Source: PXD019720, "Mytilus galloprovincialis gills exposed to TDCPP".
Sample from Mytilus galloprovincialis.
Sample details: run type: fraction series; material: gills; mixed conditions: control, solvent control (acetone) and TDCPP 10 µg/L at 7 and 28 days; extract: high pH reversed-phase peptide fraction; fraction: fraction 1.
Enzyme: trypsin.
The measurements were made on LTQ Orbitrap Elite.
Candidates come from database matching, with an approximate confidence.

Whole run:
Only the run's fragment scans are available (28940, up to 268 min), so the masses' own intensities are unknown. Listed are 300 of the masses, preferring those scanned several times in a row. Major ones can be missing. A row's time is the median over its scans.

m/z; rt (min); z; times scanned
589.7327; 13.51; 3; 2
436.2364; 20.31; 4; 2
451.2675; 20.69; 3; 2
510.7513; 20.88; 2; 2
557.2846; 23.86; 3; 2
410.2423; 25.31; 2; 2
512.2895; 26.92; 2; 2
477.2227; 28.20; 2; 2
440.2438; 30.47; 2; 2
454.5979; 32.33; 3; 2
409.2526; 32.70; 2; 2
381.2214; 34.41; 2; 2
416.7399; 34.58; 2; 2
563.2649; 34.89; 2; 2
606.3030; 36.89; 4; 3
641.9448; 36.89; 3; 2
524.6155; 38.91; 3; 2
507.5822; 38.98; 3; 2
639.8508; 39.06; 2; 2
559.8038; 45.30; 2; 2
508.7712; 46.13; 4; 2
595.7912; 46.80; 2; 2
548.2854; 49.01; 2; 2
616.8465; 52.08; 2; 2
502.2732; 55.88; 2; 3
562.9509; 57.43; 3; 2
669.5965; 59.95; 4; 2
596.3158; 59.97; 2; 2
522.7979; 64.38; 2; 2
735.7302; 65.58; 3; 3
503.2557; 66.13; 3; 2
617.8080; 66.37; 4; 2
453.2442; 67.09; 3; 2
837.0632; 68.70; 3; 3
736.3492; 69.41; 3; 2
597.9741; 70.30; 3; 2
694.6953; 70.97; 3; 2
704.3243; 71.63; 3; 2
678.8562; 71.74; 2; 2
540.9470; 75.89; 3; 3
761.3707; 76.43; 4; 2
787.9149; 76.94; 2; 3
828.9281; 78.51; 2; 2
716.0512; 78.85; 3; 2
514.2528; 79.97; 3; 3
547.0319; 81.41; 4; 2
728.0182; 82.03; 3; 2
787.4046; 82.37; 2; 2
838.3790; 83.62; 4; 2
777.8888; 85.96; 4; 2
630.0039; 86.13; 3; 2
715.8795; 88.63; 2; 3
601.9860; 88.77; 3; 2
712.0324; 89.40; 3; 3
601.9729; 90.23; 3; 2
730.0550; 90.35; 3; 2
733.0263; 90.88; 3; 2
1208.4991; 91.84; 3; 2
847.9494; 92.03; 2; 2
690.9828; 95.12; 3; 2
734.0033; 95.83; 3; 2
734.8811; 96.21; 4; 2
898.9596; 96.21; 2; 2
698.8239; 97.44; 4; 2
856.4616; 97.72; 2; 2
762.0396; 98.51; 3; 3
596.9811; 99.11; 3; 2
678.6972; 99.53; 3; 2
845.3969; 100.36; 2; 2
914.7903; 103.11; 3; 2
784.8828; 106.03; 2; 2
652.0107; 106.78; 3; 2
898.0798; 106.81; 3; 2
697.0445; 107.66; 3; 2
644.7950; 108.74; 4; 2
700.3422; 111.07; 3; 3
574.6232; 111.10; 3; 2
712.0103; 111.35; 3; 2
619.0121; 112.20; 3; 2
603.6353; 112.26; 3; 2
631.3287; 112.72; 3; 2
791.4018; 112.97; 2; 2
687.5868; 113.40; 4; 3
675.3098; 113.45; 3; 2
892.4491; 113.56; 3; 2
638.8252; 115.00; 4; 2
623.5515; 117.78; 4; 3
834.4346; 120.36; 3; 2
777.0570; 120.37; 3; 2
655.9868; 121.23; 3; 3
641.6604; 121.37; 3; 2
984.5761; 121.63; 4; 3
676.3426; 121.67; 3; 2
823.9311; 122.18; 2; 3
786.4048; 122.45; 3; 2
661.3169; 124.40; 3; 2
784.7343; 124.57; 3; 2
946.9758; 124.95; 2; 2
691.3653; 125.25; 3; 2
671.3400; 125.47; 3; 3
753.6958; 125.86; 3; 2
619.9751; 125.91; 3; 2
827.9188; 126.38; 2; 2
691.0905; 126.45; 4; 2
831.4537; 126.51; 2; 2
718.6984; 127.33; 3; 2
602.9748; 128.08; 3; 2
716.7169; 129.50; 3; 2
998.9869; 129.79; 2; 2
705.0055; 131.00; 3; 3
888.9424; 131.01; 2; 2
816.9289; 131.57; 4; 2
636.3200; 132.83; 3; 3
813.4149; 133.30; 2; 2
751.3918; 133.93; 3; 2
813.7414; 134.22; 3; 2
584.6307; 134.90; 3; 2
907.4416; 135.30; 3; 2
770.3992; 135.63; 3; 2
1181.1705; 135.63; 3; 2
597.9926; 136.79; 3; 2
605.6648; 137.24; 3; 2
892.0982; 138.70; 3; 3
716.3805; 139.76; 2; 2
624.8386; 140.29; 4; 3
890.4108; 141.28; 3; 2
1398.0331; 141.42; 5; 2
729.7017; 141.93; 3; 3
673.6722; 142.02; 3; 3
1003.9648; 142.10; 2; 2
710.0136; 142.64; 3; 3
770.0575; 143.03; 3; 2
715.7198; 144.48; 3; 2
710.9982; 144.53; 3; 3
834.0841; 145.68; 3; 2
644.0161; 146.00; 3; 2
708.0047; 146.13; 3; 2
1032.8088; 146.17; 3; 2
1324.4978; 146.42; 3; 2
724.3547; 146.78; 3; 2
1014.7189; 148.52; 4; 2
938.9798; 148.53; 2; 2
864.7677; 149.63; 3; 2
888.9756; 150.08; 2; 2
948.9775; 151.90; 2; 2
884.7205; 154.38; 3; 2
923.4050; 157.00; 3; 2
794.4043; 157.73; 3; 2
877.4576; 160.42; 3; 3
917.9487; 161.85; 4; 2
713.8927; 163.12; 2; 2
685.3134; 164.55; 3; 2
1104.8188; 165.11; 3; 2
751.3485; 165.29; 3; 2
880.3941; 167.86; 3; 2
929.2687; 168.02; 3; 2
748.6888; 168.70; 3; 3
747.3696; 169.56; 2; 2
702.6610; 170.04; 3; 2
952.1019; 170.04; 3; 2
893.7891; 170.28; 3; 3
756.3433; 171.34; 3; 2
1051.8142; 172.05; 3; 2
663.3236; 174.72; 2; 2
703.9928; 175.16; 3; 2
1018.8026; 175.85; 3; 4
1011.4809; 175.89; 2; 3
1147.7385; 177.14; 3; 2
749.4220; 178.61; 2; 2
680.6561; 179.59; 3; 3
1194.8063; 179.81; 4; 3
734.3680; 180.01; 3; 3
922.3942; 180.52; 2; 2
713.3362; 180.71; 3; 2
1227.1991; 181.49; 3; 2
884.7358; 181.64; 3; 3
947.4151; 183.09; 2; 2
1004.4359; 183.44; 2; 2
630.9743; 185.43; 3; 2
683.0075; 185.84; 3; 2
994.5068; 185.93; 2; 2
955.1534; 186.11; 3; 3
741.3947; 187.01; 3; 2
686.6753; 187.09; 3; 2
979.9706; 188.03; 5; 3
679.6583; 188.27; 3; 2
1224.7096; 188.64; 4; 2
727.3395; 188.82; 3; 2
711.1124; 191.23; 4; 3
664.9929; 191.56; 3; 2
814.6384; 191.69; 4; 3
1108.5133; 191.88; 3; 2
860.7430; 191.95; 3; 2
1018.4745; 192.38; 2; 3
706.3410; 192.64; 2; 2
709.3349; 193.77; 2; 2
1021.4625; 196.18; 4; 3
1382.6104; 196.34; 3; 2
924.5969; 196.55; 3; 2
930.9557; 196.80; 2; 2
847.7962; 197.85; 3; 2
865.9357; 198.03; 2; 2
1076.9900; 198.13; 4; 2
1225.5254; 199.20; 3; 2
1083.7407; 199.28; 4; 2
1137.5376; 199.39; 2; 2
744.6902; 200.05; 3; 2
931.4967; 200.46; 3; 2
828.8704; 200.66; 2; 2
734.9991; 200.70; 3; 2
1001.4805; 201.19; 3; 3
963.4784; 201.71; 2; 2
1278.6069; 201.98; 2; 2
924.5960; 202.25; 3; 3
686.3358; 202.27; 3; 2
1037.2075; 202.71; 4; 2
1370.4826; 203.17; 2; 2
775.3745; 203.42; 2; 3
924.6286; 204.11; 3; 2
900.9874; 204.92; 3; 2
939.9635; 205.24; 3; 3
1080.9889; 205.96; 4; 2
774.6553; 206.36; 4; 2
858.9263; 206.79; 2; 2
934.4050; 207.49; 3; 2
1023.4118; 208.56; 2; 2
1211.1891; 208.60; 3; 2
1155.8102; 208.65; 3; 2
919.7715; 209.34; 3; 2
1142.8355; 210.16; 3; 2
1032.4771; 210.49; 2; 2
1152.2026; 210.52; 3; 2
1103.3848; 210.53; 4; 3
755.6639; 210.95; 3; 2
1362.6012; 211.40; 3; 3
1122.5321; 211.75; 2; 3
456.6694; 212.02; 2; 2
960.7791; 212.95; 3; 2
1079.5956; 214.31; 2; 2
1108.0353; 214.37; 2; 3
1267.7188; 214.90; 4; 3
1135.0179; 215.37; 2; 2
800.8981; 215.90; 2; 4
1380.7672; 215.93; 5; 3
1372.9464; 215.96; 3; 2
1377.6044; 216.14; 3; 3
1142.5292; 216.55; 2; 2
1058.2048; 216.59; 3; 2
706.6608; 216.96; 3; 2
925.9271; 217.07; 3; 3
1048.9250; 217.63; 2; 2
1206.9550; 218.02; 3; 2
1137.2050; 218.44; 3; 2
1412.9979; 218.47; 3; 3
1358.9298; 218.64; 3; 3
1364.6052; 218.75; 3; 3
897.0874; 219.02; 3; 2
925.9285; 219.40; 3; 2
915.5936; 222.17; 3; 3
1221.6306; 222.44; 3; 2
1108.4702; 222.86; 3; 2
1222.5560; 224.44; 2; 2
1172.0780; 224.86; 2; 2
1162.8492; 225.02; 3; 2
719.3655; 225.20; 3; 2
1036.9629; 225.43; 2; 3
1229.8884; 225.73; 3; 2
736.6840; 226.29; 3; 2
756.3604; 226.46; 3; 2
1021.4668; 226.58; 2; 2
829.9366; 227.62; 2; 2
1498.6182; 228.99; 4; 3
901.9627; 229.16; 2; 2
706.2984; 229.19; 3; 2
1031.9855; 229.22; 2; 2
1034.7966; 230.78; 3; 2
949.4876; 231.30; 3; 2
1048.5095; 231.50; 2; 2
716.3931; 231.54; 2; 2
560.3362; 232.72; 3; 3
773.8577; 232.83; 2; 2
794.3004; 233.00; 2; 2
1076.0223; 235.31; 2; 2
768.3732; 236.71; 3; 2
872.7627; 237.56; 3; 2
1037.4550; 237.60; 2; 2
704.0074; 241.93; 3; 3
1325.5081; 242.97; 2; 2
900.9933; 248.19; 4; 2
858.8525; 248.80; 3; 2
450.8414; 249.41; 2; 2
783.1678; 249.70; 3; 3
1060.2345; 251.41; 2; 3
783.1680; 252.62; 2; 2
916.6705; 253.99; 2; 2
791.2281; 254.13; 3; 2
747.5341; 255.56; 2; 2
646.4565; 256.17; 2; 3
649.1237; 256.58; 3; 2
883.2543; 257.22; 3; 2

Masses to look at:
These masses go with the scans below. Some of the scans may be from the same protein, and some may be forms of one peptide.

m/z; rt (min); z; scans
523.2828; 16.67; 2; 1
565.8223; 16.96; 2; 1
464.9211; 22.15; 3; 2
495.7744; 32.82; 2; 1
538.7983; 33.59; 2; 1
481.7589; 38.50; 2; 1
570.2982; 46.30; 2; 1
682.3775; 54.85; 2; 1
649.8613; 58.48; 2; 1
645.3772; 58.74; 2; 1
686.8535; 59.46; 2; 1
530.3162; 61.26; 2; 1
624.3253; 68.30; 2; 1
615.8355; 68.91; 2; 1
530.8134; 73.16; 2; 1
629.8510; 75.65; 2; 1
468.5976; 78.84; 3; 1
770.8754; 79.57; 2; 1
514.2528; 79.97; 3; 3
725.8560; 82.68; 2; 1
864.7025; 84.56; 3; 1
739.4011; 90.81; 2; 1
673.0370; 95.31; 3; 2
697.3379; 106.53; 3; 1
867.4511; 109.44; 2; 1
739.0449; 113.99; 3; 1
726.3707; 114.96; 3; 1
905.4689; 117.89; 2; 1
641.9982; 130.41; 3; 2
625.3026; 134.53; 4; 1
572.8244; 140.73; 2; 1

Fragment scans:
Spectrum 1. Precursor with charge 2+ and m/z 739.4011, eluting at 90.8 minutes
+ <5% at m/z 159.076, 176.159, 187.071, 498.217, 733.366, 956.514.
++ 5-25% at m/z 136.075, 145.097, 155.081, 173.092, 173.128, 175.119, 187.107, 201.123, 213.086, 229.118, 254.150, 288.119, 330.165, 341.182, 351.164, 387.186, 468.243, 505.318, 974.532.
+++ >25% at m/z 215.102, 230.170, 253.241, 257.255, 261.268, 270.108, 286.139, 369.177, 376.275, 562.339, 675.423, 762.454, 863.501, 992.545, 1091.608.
Best hit: VDATVETSLGEK(tmt) (prob. 0.99)
What each peak is: 145.097 internal-AT-CO, 155.081 internal-AT-H2O, 159.076 internal-DA-CO, 173.092 internal-AT, 173.128 internal-TV-CO, 187.071 internal-DA, 187.107 a2+, 201.123 internal-TV, 215.102 b2+, 229.118 internal-VE, 230.170 tag ion, 270.108 internal-DAT-H2O, 286.139 b3+, 288.119 internal-DAT, 330.165 internal-TVE, 369.177 b4-H2O+, 376.275 y1+, 387.186 b4+, 468.243 b5-H2O+, 505.318 y2+, 562.339 y3+, 675.423 y4+, 762.454 y5+, 863.501 y6+, 974.532 y7-H2O+, 992.545 y7+, 1091.608 y8+

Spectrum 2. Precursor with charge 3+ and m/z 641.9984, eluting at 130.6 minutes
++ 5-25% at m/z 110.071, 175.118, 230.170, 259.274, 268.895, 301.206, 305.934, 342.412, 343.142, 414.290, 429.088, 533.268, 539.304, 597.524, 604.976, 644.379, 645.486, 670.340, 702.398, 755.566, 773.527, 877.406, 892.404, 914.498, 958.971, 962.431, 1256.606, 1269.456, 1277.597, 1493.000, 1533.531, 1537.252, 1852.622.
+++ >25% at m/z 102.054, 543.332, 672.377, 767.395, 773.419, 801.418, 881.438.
Best hit: (tmt)-ALEEELENPMNIHR (prob. 0.99)
What each peak is: 102.054 immonium E, 110.071 immonium H, 175.118 y1+, 230.170 tag ion, 301.206 b1+, 343.142 internal-NPM, 414.290 b2+, 539.304 y4+, 543.332 b3+, 644.379 a4+, 670.340 y5+, 672.377 b4+, 767.395 y6+, 773.419 a5+, 801.418 b5+, 881.438 y7+, 914.498 b6+

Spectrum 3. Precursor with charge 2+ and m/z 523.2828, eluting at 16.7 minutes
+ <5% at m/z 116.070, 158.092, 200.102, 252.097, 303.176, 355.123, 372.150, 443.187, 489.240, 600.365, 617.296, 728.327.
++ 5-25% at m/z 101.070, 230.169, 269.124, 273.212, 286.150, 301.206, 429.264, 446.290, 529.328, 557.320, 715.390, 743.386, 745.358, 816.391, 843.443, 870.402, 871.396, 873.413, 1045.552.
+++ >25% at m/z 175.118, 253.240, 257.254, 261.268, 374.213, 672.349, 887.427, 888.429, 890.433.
Best hit: (tmt)-AQQDAQR (prob. 0.99)
What each peak is: 101.070 immonium Q, 158.092 y1-NH3+, 175.118 y1+, 230.169 tag ion, 273.212 a1+, 286.150 y2-NH3+, 301.206 b1+, 303.176 y2+, 372.150 internal-QQD, 374.213 y3+, 429.264 b2+, 443.187 internal-QQDA, 489.240 y4+, 529.328 a3+, 557.320 b3+, 617.296 y5+, 672.349 b4+, 715.390 a5+, 728.327 y6-NH3+, 743.386 b5+, 745.358 y6+, 1045.552 prec+

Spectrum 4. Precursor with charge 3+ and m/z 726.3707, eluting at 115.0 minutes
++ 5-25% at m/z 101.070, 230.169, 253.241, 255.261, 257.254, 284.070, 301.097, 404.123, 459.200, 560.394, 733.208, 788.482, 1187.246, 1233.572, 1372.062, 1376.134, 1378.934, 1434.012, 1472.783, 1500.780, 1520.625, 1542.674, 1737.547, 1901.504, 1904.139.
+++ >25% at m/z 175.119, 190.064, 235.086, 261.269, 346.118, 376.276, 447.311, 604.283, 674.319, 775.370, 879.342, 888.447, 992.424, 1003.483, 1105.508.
Best hit: (tmt)-DAEETLDEQENNLAK(tmt) (prob. 0.99)
What each peak is: 101.070 immonium Q, 230.169 tag ion, 376.276 y1+, 447.311 y2+, 560.394 y3+, 674.319 b4+, 775.370 b5+, 788.482 y5+, 888.447 b6+, 1003.483 b7+

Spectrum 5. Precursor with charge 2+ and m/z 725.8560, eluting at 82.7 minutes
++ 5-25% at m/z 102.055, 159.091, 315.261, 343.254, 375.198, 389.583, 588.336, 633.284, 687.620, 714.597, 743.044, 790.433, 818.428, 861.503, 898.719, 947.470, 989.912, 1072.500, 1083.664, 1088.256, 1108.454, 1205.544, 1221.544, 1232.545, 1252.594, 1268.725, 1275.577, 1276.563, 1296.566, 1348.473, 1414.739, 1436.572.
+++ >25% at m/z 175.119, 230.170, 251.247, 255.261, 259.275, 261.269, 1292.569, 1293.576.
Best hit: (tmt)-LNMTEEEAER (prob. 0.99)
What each peak is: 102.055 immonium E, 175.119 y1+, 230.170 tag ion, 315.261 a1+, 343.254 b1+, 375.198 y3+, 588.336 b3+, 633.284 y5+, 790.433 a5+, 818.428 b5+, 947.470 b6+, 1108.454 y9+

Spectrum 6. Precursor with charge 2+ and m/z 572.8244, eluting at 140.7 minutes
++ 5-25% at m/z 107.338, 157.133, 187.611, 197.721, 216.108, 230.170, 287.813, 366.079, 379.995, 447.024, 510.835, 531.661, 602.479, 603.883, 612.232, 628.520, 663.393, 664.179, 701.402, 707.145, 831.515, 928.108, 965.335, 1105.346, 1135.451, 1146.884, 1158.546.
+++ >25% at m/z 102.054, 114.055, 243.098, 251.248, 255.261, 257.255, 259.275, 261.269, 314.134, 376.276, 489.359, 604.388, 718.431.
Best hit: (ac)-AEALNDLK(tmt) (prob. 0.99)
What each peak is: 102.054 immonium E, 114.055 b1+, 230.170 tag ion, 243.098 b2+, 314.134 b3+, 376.276 y1+, 489.359 y2+, 604.388 y3+, 701.402 y4-NH3+, 718.431 y4+, 831.515 y5+

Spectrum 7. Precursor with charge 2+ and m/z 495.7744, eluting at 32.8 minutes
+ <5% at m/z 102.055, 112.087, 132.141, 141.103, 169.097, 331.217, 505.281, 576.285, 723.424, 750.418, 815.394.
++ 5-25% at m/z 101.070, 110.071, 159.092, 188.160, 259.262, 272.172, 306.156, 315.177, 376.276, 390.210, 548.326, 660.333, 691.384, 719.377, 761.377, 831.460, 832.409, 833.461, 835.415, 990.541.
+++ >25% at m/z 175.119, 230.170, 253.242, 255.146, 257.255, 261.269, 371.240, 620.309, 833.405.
Best hit: (tmt)-TSSDVPR (prob. 0.98)
What each peak is: 112.087 immonium R-NH3, 175.119 y1+, 230.170 tag ion, 255.146 y2-NH3+, 272.172 y2+, 331.217 b1+, 371.240 y3+, 505.281 b3+, 620.309 b4+, 660.333 y6+, 691.384 a5+, 719.377 b5+, 990.541 prec+

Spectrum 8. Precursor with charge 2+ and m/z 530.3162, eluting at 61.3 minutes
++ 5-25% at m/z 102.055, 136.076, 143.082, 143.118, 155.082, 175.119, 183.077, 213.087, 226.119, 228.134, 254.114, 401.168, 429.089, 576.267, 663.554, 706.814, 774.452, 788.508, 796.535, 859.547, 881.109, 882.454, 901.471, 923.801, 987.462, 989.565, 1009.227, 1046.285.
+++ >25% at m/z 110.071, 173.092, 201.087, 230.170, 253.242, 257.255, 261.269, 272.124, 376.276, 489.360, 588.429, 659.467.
Best hit: EAAEAVIK(tmt) (prob. 0.99)
What each peak is: 102.055 a1+, 143.082 internal-AA, 173.092 a2+, 183.077 b2-H2O+, 201.087 b2+, 230.170 tag ion, 254.114 b3-H2O+, 272.124 b3+, 376.276 y1+, 401.168 b4+, 489.360 y2+, 588.429 y3+, 659.467 y4+, 788.508 y5+, 859.547 y6+

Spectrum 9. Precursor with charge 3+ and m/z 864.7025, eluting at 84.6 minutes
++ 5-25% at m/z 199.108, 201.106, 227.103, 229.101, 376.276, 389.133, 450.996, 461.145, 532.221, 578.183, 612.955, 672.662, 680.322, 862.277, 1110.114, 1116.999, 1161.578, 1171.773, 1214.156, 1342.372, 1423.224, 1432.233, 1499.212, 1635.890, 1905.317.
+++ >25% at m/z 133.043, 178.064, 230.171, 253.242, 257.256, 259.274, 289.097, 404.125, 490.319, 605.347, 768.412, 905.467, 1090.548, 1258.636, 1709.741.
Best hit: C(cam)QDGVPEPMC(cam)C(cam)PAGQHYDNK(tmt) (prob. 0.99)
What each peak is: 133.043 a1+, 199.108 internal-PE-CO, 201.106 internal-PM-CO, 227.103 internal-PE, 229.101 internal-PM, 230.171 tag ion, 289.097 b2+, 376.276 y1+, 389.133 internal-PMC(cam), 404.125 b3+, 461.145 b4+, 490.319 y2+, 605.347 y3+, 768.412 y4+, 905.467 y5+, 1090.548 y7+, 1161.578 y8+, 1258.636 y9+, 1709.741 y12+

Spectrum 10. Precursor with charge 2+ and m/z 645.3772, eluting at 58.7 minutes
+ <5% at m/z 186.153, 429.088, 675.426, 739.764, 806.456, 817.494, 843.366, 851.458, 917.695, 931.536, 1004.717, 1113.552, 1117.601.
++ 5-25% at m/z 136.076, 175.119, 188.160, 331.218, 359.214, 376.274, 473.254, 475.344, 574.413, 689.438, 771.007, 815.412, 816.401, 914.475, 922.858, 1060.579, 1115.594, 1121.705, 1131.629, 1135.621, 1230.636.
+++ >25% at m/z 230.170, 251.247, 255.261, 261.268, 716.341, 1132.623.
Best hit: (tmt)-ENQDVVK(tmt) (prob. 0.99)
What each peak is: 230.170 tag ion, 331.218 a1+, 359.214 b1+, 376.274 y1+, 473.254 b2+, 475.344 y2+, 574.413 y3+, 689.438 y4+, 716.341 b4+, 815.412 b5+, 817.494 y5+, 914.475 b6+, 931.536 y6+

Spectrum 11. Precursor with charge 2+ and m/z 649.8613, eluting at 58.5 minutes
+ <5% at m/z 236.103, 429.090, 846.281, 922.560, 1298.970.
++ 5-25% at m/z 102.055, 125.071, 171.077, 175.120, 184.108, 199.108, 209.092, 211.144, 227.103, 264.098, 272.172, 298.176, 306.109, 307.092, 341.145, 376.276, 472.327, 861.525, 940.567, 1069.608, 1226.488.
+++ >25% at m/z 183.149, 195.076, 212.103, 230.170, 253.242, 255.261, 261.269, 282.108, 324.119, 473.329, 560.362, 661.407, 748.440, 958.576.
Best hit: NPEPISTSPK(tmt) (prob. 0.99)
What each peak is: 102.055 immonium E, 183.149 internal-PI-CO, 184.108 a2+, 195.076 b2-NH3+, 199.108 internal-PE-CO, 209.092 internal-PE-H2O, 211.144 internal-PI, 212.103 b2+, 227.103 internal-PE, 230.170 tag ion, 298.176 internal-PIS, 324.119 b3-NH3+, 341.145 b3+, 376.276 y1+, 473.329 y2+, 560.362 y3+, 661.407 y4+, 748.440 y5+, 861.525 y6+, 940.567 y7-H2O+, 958.576 y7+, 1069.608 y8-H2O+

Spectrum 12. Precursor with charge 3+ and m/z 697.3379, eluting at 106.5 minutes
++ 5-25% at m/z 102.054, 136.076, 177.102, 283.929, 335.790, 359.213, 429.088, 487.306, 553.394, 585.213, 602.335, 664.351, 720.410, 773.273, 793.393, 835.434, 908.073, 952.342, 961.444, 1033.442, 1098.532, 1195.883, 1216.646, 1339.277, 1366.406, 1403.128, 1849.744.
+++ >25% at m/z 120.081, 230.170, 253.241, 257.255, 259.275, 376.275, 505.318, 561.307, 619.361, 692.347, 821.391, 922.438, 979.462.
Best hit: (tmt)-ETTMETGFEDTNEK(tmt) (prob. 0.99)
What each peak is: 102.054 immonium E, 120.081 immonium F, 230.170 tag ion, 359.213 b1+, 376.275 y1+, 487.306 y2-H2O+, 505.318 y2+, 561.307 b3+, 602.335 y3-NH3+, 619.361 y3+, 664.351 a4+, 692.347 b4+, 720.410 y4+, 793.393 a5+, 821.391 b5+, 835.434 y5+, 922.438 b6+, 961.444 b7-H2O+, 979.462 b7+

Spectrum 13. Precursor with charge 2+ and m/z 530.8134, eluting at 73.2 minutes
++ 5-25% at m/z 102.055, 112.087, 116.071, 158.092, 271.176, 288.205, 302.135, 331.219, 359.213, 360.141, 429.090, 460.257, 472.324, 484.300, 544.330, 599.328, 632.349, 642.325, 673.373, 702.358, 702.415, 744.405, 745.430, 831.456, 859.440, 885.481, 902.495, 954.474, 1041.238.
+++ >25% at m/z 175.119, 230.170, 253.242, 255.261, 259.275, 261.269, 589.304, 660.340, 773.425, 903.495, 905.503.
Best hit: (tmt)-ETEAILR (prob. 0.98)
What each peak is: 102.055 immonium E, 112.087 immonium R-NH3, 158.092 y1-NH3+, 175.119 y1+, 230.170 tag ion, 271.176 y2-NH3+, 288.205 y2+, 302.135 internal-TEA, 331.219 a1+, 359.213 b1+, 460.257 b2+, 472.324 y4+, 589.304 b3+, 632.349 a4+, 642.325 b4-H2O+, 660.340 b4+, 702.415 y6+, 745.430 a5+, 773.425 b5+

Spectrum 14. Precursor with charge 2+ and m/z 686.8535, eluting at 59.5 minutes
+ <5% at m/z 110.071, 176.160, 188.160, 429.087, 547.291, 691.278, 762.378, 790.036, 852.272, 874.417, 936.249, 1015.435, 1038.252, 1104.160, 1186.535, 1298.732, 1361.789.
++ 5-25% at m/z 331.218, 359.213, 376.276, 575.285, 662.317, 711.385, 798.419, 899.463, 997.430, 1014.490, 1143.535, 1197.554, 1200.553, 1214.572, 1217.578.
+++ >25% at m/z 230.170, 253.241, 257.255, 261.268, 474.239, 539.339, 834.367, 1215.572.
Best hit: (tmt)-EDTSGDYK(tmt) (prob. 0.99)
What each peak is: 230.170 tag ion, 331.218 a1+, 359.213 b1+, 376.276 y1+, 474.239 b2+, 539.339 y2+, 547.291 a3+, 575.285 b3+, 662.317 b4+, 711.385 y4+, 798.419 y5+, 834.367 b6+, 899.463 y6+, 997.430 b7+, 1014.490 y7+

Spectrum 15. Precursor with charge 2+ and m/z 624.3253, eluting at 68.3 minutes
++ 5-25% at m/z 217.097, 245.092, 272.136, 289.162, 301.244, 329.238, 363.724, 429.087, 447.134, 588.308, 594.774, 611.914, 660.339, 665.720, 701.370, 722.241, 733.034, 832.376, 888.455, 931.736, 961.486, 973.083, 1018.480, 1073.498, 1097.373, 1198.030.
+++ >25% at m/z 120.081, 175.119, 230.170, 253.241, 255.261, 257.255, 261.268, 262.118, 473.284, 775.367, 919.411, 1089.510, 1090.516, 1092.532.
Best hit: (tmt)-VSEDDLANR (prob. 0.99)
What each peak is: 175.119 y1+, 230.170 tag ion, 272.136 y2-NH3+, 289.162 y2+, 301.244 a1+, 329.238 b1+, 447.134 internal-SEDD, 473.284 y4+, 588.308 y5+, 660.339 b4+, 775.367 b5+, 832.376 y7+, 888.455 b6+, 919.411 y8+

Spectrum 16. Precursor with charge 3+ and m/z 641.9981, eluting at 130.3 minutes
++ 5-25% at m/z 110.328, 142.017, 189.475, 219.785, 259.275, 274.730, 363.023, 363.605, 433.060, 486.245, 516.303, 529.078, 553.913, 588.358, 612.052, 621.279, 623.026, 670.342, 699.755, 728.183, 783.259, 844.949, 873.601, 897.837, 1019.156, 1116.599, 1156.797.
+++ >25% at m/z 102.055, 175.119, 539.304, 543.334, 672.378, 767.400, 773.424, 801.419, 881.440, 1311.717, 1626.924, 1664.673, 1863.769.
The same precursor as scan 2 and at about the same time. The peaks in common include scan 2's b3+, b4+, b5+, y1+, y4+, y5+, y6+ and y7+.
Best hit: (tmt)-ALEEELENPMNIHR (prob. 0.99)
What each peak is: 102.055 immonium E, 175.119 y1+, 539.304 y4+, 543.334 b3+, 670.342 y5+, 672.378 b4+, 767.400 y6+, 773.424 a5+, 801.419 b5+, 881.440 y7+

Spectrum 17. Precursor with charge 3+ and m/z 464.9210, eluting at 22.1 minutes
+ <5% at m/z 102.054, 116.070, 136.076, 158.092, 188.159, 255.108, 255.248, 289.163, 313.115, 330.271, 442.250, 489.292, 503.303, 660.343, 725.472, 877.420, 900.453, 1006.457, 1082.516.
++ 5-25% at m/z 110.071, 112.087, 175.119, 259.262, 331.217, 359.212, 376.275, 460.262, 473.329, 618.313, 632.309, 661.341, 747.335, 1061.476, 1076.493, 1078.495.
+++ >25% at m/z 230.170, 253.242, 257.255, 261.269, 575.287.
Best hit: (tmt)-ETDGDK(tmt)NR (prob. 0.99)
What each peak is: 102.054 immonium E, 112.087 immonium R-NH3, 158.092 y1-NH3+, 175.119 y1+, 230.170 tag ion, 289.163 y2+, 331.217 a1+, 359.212 b1+, 442.250 b2-H2O+, 460.262 b2+, 575.287 b3+, 632.309 b4+, 747.335 b5+

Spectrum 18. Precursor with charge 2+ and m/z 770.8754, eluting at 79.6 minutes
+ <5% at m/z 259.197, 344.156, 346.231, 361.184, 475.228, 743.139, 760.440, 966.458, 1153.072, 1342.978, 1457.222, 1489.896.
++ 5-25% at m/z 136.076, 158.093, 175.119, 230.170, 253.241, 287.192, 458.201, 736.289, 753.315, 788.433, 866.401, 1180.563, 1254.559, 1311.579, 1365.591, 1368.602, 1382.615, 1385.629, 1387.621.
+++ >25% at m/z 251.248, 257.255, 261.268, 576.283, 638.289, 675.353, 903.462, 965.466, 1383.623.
Best hit: (tmt)-GSSDVIDYNGER (prob. 0.99)
What each peak is: 136.076 immonium Y, 158.093 y1-NH3+, 175.119 y1+, 230.170 tag ion, 259.197 a1+, 287.192 b1+, 344.156 y3-NH3+, 346.231 a2+, 361.184 y3+, 458.201 y4-NH3+, 475.228 y4+, 576.283 b4+, 638.289 y5+, 675.353 b5+, 736.289 y6-NH3+, 753.315 y6+, 760.440 a6+, 788.433 b6+, 866.401 y7+, 903.462 b7+, 965.466 y8+, 1180.563 b9+, 1254.559 y11+

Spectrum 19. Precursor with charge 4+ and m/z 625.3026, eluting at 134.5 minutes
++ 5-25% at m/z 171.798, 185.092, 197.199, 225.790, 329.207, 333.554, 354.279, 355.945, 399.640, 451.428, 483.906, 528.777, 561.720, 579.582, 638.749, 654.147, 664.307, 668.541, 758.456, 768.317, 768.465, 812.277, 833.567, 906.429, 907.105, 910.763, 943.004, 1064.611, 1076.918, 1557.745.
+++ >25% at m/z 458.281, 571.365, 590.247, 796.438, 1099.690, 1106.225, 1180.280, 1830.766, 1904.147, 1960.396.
Best hit: (tmt)-EVIIPDDAEEHDLEDYNPR (prob. 0.60)
What each peak is: 458.281 b2+, 571.365 b3+, 664.307 y5+, 906.429 y7+

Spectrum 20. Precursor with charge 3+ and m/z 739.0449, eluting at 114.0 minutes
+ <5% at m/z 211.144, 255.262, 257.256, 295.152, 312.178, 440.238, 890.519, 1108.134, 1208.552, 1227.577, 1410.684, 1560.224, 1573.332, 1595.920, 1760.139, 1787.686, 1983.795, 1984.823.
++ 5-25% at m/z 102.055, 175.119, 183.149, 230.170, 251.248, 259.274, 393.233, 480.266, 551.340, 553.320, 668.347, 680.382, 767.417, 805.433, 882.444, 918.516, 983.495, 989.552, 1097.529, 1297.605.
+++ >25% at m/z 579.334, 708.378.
Best hit: (tmt)-YSVEPLAENTDVDIQHR (prob. 0.99)
What each peak is: 102.055 immonium E, 175.119 y1+, 183.149 internal-PL-CO, 211.144 internal-PL, 230.170 tag ion, 295.152 y2-NH3+, 312.178 y2+, 393.233 b1+, 440.238 y3+, 480.266 b2+, 551.340 a3+, 553.320 y4+, 579.334 b3+, 668.347 y5+, 680.382 a4+, 708.378 b4+, 767.417 y6+, 805.433 b5+, 882.444 y7+, 890.519 a6+, 918.516 b6+, 983.495 y8+, 989.552 b7+, 1097.529 y9+, 1297.605 y11+, 1410.684 y12+

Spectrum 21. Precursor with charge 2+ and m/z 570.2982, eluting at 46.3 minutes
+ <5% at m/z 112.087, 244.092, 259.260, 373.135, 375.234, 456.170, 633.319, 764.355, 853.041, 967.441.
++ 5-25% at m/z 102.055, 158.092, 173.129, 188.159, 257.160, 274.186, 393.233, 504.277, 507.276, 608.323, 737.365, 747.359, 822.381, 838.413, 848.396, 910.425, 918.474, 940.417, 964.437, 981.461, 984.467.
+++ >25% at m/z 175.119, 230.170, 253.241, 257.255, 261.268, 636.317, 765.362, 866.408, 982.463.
Best hit: (tmt)-YNEETVR (prob. 0.99)
What each peak is: 102.055 immonium E, 112.087 immonium R-NH3, 158.092 y1-NH3+, 175.119 y1+, 230.170 tag ion, 257.160 y2-NH3+, 274.186 y2+, 373.135 internal-NEE, 375.234 y3+, 393.233 b1+, 504.277 y4+, 507.276 b2+, 608.323 a3+, 633.319 y5+, 636.317 b3+, 737.365 a4+, 747.359 y6+, 765.362 b4+, 838.413 a5+, 848.396 b5-H2O+, 866.408 b5+

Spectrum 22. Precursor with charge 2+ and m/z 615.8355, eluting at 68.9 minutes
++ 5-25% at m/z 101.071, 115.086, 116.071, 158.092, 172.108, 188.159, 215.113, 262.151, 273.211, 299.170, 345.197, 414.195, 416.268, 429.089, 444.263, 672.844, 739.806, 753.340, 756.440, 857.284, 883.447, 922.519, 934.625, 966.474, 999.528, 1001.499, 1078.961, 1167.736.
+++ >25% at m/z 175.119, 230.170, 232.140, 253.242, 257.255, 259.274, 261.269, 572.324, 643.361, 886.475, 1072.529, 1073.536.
Best hit: (tmt)-DVQALQDGR (prob. 0.99)
What each peak is: 101.071 immonium Q, 158.092 y1-NH3+, 175.119 y1+, 215.113 y2-NH3+, 230.170 tag ion, 232.140 y2+, 299.170 internal-VQA, 345.197 b1+, 414.195 internal-LQDG, 416.268 a2+, 444.263 b2+, 572.324 b3+, 643.361 b4+, 756.440 b5+, 886.475 y8+, 999.528 b7+

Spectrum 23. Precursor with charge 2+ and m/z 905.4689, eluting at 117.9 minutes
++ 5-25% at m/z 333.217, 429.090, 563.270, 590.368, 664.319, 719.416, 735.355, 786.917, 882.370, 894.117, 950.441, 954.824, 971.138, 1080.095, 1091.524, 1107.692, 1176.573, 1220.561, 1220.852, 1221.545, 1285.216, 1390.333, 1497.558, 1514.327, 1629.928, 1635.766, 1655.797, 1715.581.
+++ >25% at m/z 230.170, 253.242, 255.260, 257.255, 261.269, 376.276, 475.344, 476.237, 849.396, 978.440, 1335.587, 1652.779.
Best hit: (tmt)-MDSTANEIEDVK(tmt) (prob. 0.99)
What each peak is: 230.170 tag ion, 333.217 a1+, 376.276 y1+, 475.344 y2+, 476.237 b2+, 563.270 b3+, 590.368 y3+, 664.319 b4+, 719.416 y4+, 735.355 b5+, 849.396 b6+, 950.441 a7+, 978.440 b7+, 1091.524 b8+, 1220.561 b9+, 1335.587 b10+

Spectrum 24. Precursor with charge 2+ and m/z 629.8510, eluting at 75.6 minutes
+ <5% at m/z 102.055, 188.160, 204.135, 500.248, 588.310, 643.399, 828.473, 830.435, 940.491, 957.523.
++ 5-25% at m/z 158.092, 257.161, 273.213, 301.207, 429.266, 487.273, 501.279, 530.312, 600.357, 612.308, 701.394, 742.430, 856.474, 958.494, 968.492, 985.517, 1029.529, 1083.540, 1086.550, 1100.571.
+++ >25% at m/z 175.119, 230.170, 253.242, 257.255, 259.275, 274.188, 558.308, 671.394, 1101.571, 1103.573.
Best hit: (tmt)-AQEIANEVR (prob. 0.99)
What each peak is: 102.055 immonium E, 158.092 y1-NH3+, 175.119 y1+, 230.170 tag ion, 257.161 y2-NH3+, 273.213 a1+, 274.188 y2+, 301.207 b1+, 429.266 b2+, 500.248 y4-NH3+, 530.312 a3+, 558.308 b3+, 588.310 y5+, 643.399 a4+, 671.394 b4+, 701.394 y6+, 742.430 b5+, 828.473 a6+, 830.435 y7+, 856.474 b6+, 940.491 y8-H2O+, 957.523 a7+, 958.494 y8+, 968.492 b7-NH3+, 985.517 b7+

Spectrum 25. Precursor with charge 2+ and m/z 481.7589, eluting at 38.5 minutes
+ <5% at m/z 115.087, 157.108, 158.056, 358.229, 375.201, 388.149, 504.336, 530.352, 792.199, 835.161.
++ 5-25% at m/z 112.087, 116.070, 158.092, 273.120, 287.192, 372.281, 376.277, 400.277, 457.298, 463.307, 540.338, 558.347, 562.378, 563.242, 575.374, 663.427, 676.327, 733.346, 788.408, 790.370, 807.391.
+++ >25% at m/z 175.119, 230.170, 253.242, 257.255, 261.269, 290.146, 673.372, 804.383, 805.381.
Best hit: (tmt)-GLGTDDR (prob. 0.99)
What each peak is: 112.087 immonium R-NH3, 157.108 y1-H2O+, 158.092 y1-NH3+, 175.119 y1+, 230.170 tag ion, 273.120 y2-NH3+, 287.192 b1+, 290.146 y2+, 372.281 a2+, 388.149 y3-NH3+, 400.277 b2+, 457.298 b3+, 530.352 a4+, 540.338 b4-H2O+, 558.347 b4+, 563.242 y5+, 673.372 b5+, 676.327 y6+

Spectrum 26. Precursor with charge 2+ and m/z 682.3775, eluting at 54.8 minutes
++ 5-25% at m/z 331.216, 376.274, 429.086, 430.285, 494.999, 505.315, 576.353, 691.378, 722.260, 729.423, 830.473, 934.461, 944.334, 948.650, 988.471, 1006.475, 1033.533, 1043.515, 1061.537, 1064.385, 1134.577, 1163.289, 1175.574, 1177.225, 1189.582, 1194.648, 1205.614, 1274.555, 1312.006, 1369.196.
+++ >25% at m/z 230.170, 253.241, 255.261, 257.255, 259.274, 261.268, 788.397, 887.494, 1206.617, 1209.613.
Best hit: (tmt)-TVNEDAEK(tmt) (prob. 0.99)
What each peak is: 230.170 tag ion, 331.216 b1+, 376.274 y1+, 430.285 b2+, 505.315 y2+, 576.353 y3+, 691.378 y4+, 788.397 b5+, 934.461 y6+, 988.471 b7+, 1033.533 y7+

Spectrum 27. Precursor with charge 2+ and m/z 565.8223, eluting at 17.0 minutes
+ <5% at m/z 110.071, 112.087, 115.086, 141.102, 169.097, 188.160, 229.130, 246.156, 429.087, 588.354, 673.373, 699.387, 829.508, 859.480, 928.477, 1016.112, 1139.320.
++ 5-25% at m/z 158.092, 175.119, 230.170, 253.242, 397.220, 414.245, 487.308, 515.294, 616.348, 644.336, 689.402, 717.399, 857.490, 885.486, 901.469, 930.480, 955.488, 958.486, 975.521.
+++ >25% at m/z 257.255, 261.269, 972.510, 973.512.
Best hit: (tmt)-KEETPAAR (prob. 0.45); else K(tmt)EETPAAR (prob. 0.35)
Too few site-determining ions to place the modification firmly.
What each peak is (first sequence): 112.087 immonium R-NH3, 158.092 y1-NH3+, 175.119 y1+, 229.130 y2-NH3+, 230.170 tag ion, 246.156 y2+, 397.220 y4-NH3+, 414.245 y4+, 487.308 b2+, 515.294 y5+, 588.354 a3+, 616.348 b3+, 644.336 y6+, 689.402 a4+, 699.387 b4-H2O+, 717.399 b4+, 857.490 a6+, 885.486 b6+

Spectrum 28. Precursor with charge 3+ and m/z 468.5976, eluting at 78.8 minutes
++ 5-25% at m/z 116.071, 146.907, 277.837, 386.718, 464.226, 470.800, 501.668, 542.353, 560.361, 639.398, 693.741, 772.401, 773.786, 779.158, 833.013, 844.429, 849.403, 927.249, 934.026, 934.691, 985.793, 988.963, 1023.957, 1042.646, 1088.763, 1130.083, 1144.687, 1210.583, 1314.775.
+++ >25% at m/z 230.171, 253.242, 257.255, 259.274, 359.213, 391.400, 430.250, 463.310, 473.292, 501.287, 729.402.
Best hit: (tmt)-EAALDDPSK(tmt) (prob. 0.99)
What each peak is: 230.171 tag ion, 359.213 b1+, 430.250 b2+, 463.310 y2+, 473.292 a3+, 501.287 b3+, 542.353 y3-H2O+, 560.361 y3+, 729.402 b5+, 772.401 y5-H2O+, 844.429 b6+

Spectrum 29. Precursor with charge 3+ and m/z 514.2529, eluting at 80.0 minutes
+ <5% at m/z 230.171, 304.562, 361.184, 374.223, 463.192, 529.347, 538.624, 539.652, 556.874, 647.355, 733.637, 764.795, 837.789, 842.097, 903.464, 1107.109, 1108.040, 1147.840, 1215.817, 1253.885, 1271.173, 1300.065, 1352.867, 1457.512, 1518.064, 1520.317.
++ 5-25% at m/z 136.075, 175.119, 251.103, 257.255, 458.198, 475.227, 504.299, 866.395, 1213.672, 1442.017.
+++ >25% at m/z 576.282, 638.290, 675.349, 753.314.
Same neutral mass as scan 18, in a different charge state and at about the same time. Shared peaks include scan 18's b5+, b7+, y1+, y3+, y4+, y5+, y6+ and y7+.
Best hit: (tmt)-GSSDVIDYNGER (prob. 0.99)
What each peak is: 136.075 immonium Y, 175.119 y1+, 230.171 tag ion, 361.184 y3+, 374.223 b2+, 458.198 y4-NH3+, 475.227 y4+, 576.282 b4+, 638.290 y5+, 647.355 a5+, 675.349 b5+, 753.314 y6+, 866.395 y7+, 903.464 b7+

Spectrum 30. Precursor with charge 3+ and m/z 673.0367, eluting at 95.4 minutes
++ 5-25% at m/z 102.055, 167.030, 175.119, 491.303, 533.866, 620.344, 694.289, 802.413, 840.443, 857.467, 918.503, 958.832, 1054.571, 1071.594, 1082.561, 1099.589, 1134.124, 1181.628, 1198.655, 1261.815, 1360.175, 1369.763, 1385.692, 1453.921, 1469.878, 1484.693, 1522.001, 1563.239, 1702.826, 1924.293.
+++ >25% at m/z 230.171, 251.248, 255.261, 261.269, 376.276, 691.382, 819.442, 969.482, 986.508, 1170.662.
Best hit: (tmt)-LQRDDELVQAEDK(tmt) (prob. 0.99)
What each peak is: 102.055 immonium E, 230.171 tag ion, 376.276 y1+, 491.303 y2+, 620.344 y3+, 691.382 y4+, 802.413 y5-NH3+, 819.442 y5+, 840.443 b5-NH3+, 857.467 b5+, 918.503 y6+, 969.482 b6-NH3+, 986.508 b6+, 1071.594 a7+, 1082.561 b7-NH3+, 1099.589 b7+, 1170.662 a8+, 1181.628 b8-NH3+, 1198.655 b8+

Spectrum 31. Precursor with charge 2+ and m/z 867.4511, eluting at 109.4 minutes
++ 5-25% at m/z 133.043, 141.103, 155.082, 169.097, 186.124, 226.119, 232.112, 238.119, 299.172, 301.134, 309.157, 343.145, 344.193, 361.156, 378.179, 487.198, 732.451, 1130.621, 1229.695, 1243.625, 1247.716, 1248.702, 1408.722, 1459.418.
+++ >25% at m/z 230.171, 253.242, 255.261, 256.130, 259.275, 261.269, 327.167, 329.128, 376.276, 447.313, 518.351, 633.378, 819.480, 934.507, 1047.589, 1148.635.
Best hit: TGPAC(cam)VTLDSVDAAK(tmt) (prob. 0.99)
What each peak is: 133.043 immonium C(cam), 141.103 internal-PA-CO, 155.082 internal-GP, 169.097 internal-PA, 226.119 internal-GPA, 230.171 tag ion, 238.119 b3-H2O+, 256.130 b3+, 299.172 a4+, 309.157 b4-H2O+, 327.167 b4+, 329.128 internal-PAC(cam), 343.145 internal-C(cam)VT-H2O, 361.156 internal-C(cam)VT, 376.276 y1+, 447.313 y2+, 487.198 b5+, 518.351 y3+, 633.378 y4+, 732.451 y5+, 819.480 y6+, 934.507 y7+, 1047.589 y8+, 1130.621 y9-H2O+, 1148.635 y9+, 1229.695 y10-H2O+, 1247.716 y10+

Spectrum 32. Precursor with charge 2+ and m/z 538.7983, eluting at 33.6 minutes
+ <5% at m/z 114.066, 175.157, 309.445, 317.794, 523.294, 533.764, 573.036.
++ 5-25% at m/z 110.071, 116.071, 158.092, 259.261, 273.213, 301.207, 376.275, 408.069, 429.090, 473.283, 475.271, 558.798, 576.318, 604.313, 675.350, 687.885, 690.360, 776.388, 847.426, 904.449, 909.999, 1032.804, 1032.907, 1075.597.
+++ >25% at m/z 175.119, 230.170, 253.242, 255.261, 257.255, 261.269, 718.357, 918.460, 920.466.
Best hit: (tmt)-ASSENIAR (prob. 0.98)
What each peak is: 158.092 y1-NH3+, 175.119 y1+, 230.170 tag ion, 273.213 a1+, 301.207 b1+, 473.283 y4+, 475.271 b3+, 576.318 a4+, 604.313 b4+, 690.360 a5+, 718.357 b5+, 776.388 y7+

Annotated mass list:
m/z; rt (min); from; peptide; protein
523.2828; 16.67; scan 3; (tmt)-AQQDAQR; Annexin (A0A8B6CAA6)
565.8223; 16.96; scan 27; (tmt)-KEETPAAR (only a guess); Protein disulfide-isomerase (A0A8B6EJ02), if the peptide is right
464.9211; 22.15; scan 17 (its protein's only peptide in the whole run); (tmt)-ETDGDK(tmt)NR; Death domain-containing protein (A0A8B6DSC9) (rests on one peptide)
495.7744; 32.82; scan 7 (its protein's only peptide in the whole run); (tmt)-TSSDVPR; DUF19 domain-containing protein (A0A8B6DBC4) (rests on one peptide)
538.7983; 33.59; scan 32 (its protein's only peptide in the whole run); (tmt)-ASSENIAR; Uncharacterized protein (A0A8B6GPQ5) (rests on one peptide)
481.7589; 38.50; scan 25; (tmt)-GLGTDDR; Annexin (A0A8B6CAA6)
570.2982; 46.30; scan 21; (tmt)-YNEETVR; Uncharacterized protein (A0A8B6BFP3)
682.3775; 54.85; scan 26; (tmt)-TVNEDAEK(tmt); Dystonin (A0A8B6GZS7)
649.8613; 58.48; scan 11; NPEPISTSPK(tmt); Cilia- and flagella-associated protein 126 (A0A8B6HJY0)
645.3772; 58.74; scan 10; (tmt)-ENQDVVK(tmt); Cilia- and flagella-associated protein 58 central coiled coil domain-containing protein (A0A8B6DNA9)
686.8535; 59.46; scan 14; (tmt)-EDTSGDYK(tmt); Annexin (A0A8B6CAA6)
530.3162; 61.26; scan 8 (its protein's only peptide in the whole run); EAAEAVIK(tmt); GDP-L-fucose synthase (A0A8B6CCQ1) (rests on one peptide)
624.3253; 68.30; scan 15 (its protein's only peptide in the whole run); (tmt)-VSEDDLANR; protein-lysine 6-oxidase (A0A8B6BYT0) (rests on one peptide)
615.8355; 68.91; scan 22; (tmt)-DVQALQDGR; Dystonin (A0A8B6GZS7)
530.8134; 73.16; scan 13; (tmt)-ETEAILR; Dynein heavy chain, axonemal (A0A8B6GFB5)
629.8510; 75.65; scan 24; (tmt)-AQEIANEVR; Dynein heavy chain, axonemal (A0A8B6GFB5)
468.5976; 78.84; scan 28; (tmt)-EAALDDPSK(tmt); Uncharacterized protein (A0A8B6BFP3)
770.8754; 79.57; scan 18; (tmt)-GSSDVIDYNGER; Protein disulfide-isomerase (A0A8B6EJ02)
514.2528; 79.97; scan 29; (tmt)-GSSDVIDYNGER; Protein disulfide-isomerase (A0A8B6EJ02)
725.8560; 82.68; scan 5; (tmt)-LNMTEEEAER; Eukaryotic translation initiation factor 3 subunit E (A0A8B6E095)
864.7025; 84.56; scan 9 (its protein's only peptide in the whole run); C(cam)QDGVPEPMC(cam)C(cam)PAGQHYDNK(tmt); Uncharacterized protein (A0A8B6FYG0) (rests on one peptide)
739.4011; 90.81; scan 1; VDATVETSLGEK(tmt); Protein disulfide-isomerase (A0A8B6EJ02)
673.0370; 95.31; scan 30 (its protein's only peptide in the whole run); (tmt)-LQRDDELVQAEDK(tmt); phosphoenolpyruvate mutase (A0A8B6HP01) (rests on one peptide)
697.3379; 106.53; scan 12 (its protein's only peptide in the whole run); (tmt)-ETTMETGFEDTNEK(tmt); Uncharacterized protein (A0A8B6GFL2) (rests on one peptide)
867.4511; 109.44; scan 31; TGPAC(cam)VTLDSVDAAK(tmt); Protein disulfide-isomerase (A0A8B6EJ02)
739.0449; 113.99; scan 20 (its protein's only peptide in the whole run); (tmt)-YSVEPLAENTDVDIQHR; Trifunctional enzyme subunit alpha, mitochondrial (A0A8B6CMG1) (rests on one peptide)
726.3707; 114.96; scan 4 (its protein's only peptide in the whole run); (tmt)-DAEETLDEQENNLAK(tmt); CCDC81 HU domain-containing protein (A0A8B6F3E2) (rests on one peptide)
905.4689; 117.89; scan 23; (tmt)-MDSTANEIEDVK(tmt); Protein disulfide-isomerase (A0A8B6EJ02)
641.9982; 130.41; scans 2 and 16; (tmt)-ALEEELENPMNIHR; Cilia- and flagella-associated protein 58 central coiled coil domain-containing protein (A0A8B6DNA9)
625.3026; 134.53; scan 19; (tmt)-EVIIPDDAEEHDLEDYNPR (uncertain); DnaJ homolog subfamily A member 1 (A0A8B6BTV6), if the peptide is right
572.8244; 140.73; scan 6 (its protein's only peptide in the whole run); (ac)-AEALNDLK(tmt); Alpha/beta hydrolase fold-3 domain-containing protein (A0A8B6FEK5) (rests on one peptide)

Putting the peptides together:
- Scans 1, 18, 23, 29 and 31: 4 peptides of Protein disulfide-isomerase (MGAL_10B011470, A0A8B6EJ02). These scans cover residues 81-92, 129-143, 421-432 and 445-456 of its 497 residues. Scan 27 may belong here too.
- Scans 2, 10 and 16: 2 peptides of Cilia- and flagella-associated protein 58 central coiled coil domain-containing protein (MGAL_10B051439, A0A8B6DNA9). These scans cover residues 379-385 and 700-713 of its 876 residues.
- Scans 3, 14 and 25: 3 peptides of Annexin (MGAL_10B077544, A0A8B6CAA6). These scans cover residues 339-345, 428-434 and 469-476 of its 488 residues.
- Scans 13 and 24: 2 peptides of Dynein heavy chain, axonemal (MGAL_10B021049, A0A8B6GFB5). These scans cover residues 328-334 and 917-925 of its 3088 residues.
- Scans 21 and 28: 2 peptides of Uncharacterized protein (MGAL_10B016630, A0A8B6BFP3). These scans cover residues 24-30 and 76-84 of its 150 residues.
- Scans 22 and 26: 2 peptides of Dystonin (MGAL_10B065686, A0A8B6GZS7). These scans cover residues 347-355 and 817-824 of its 4918 residues.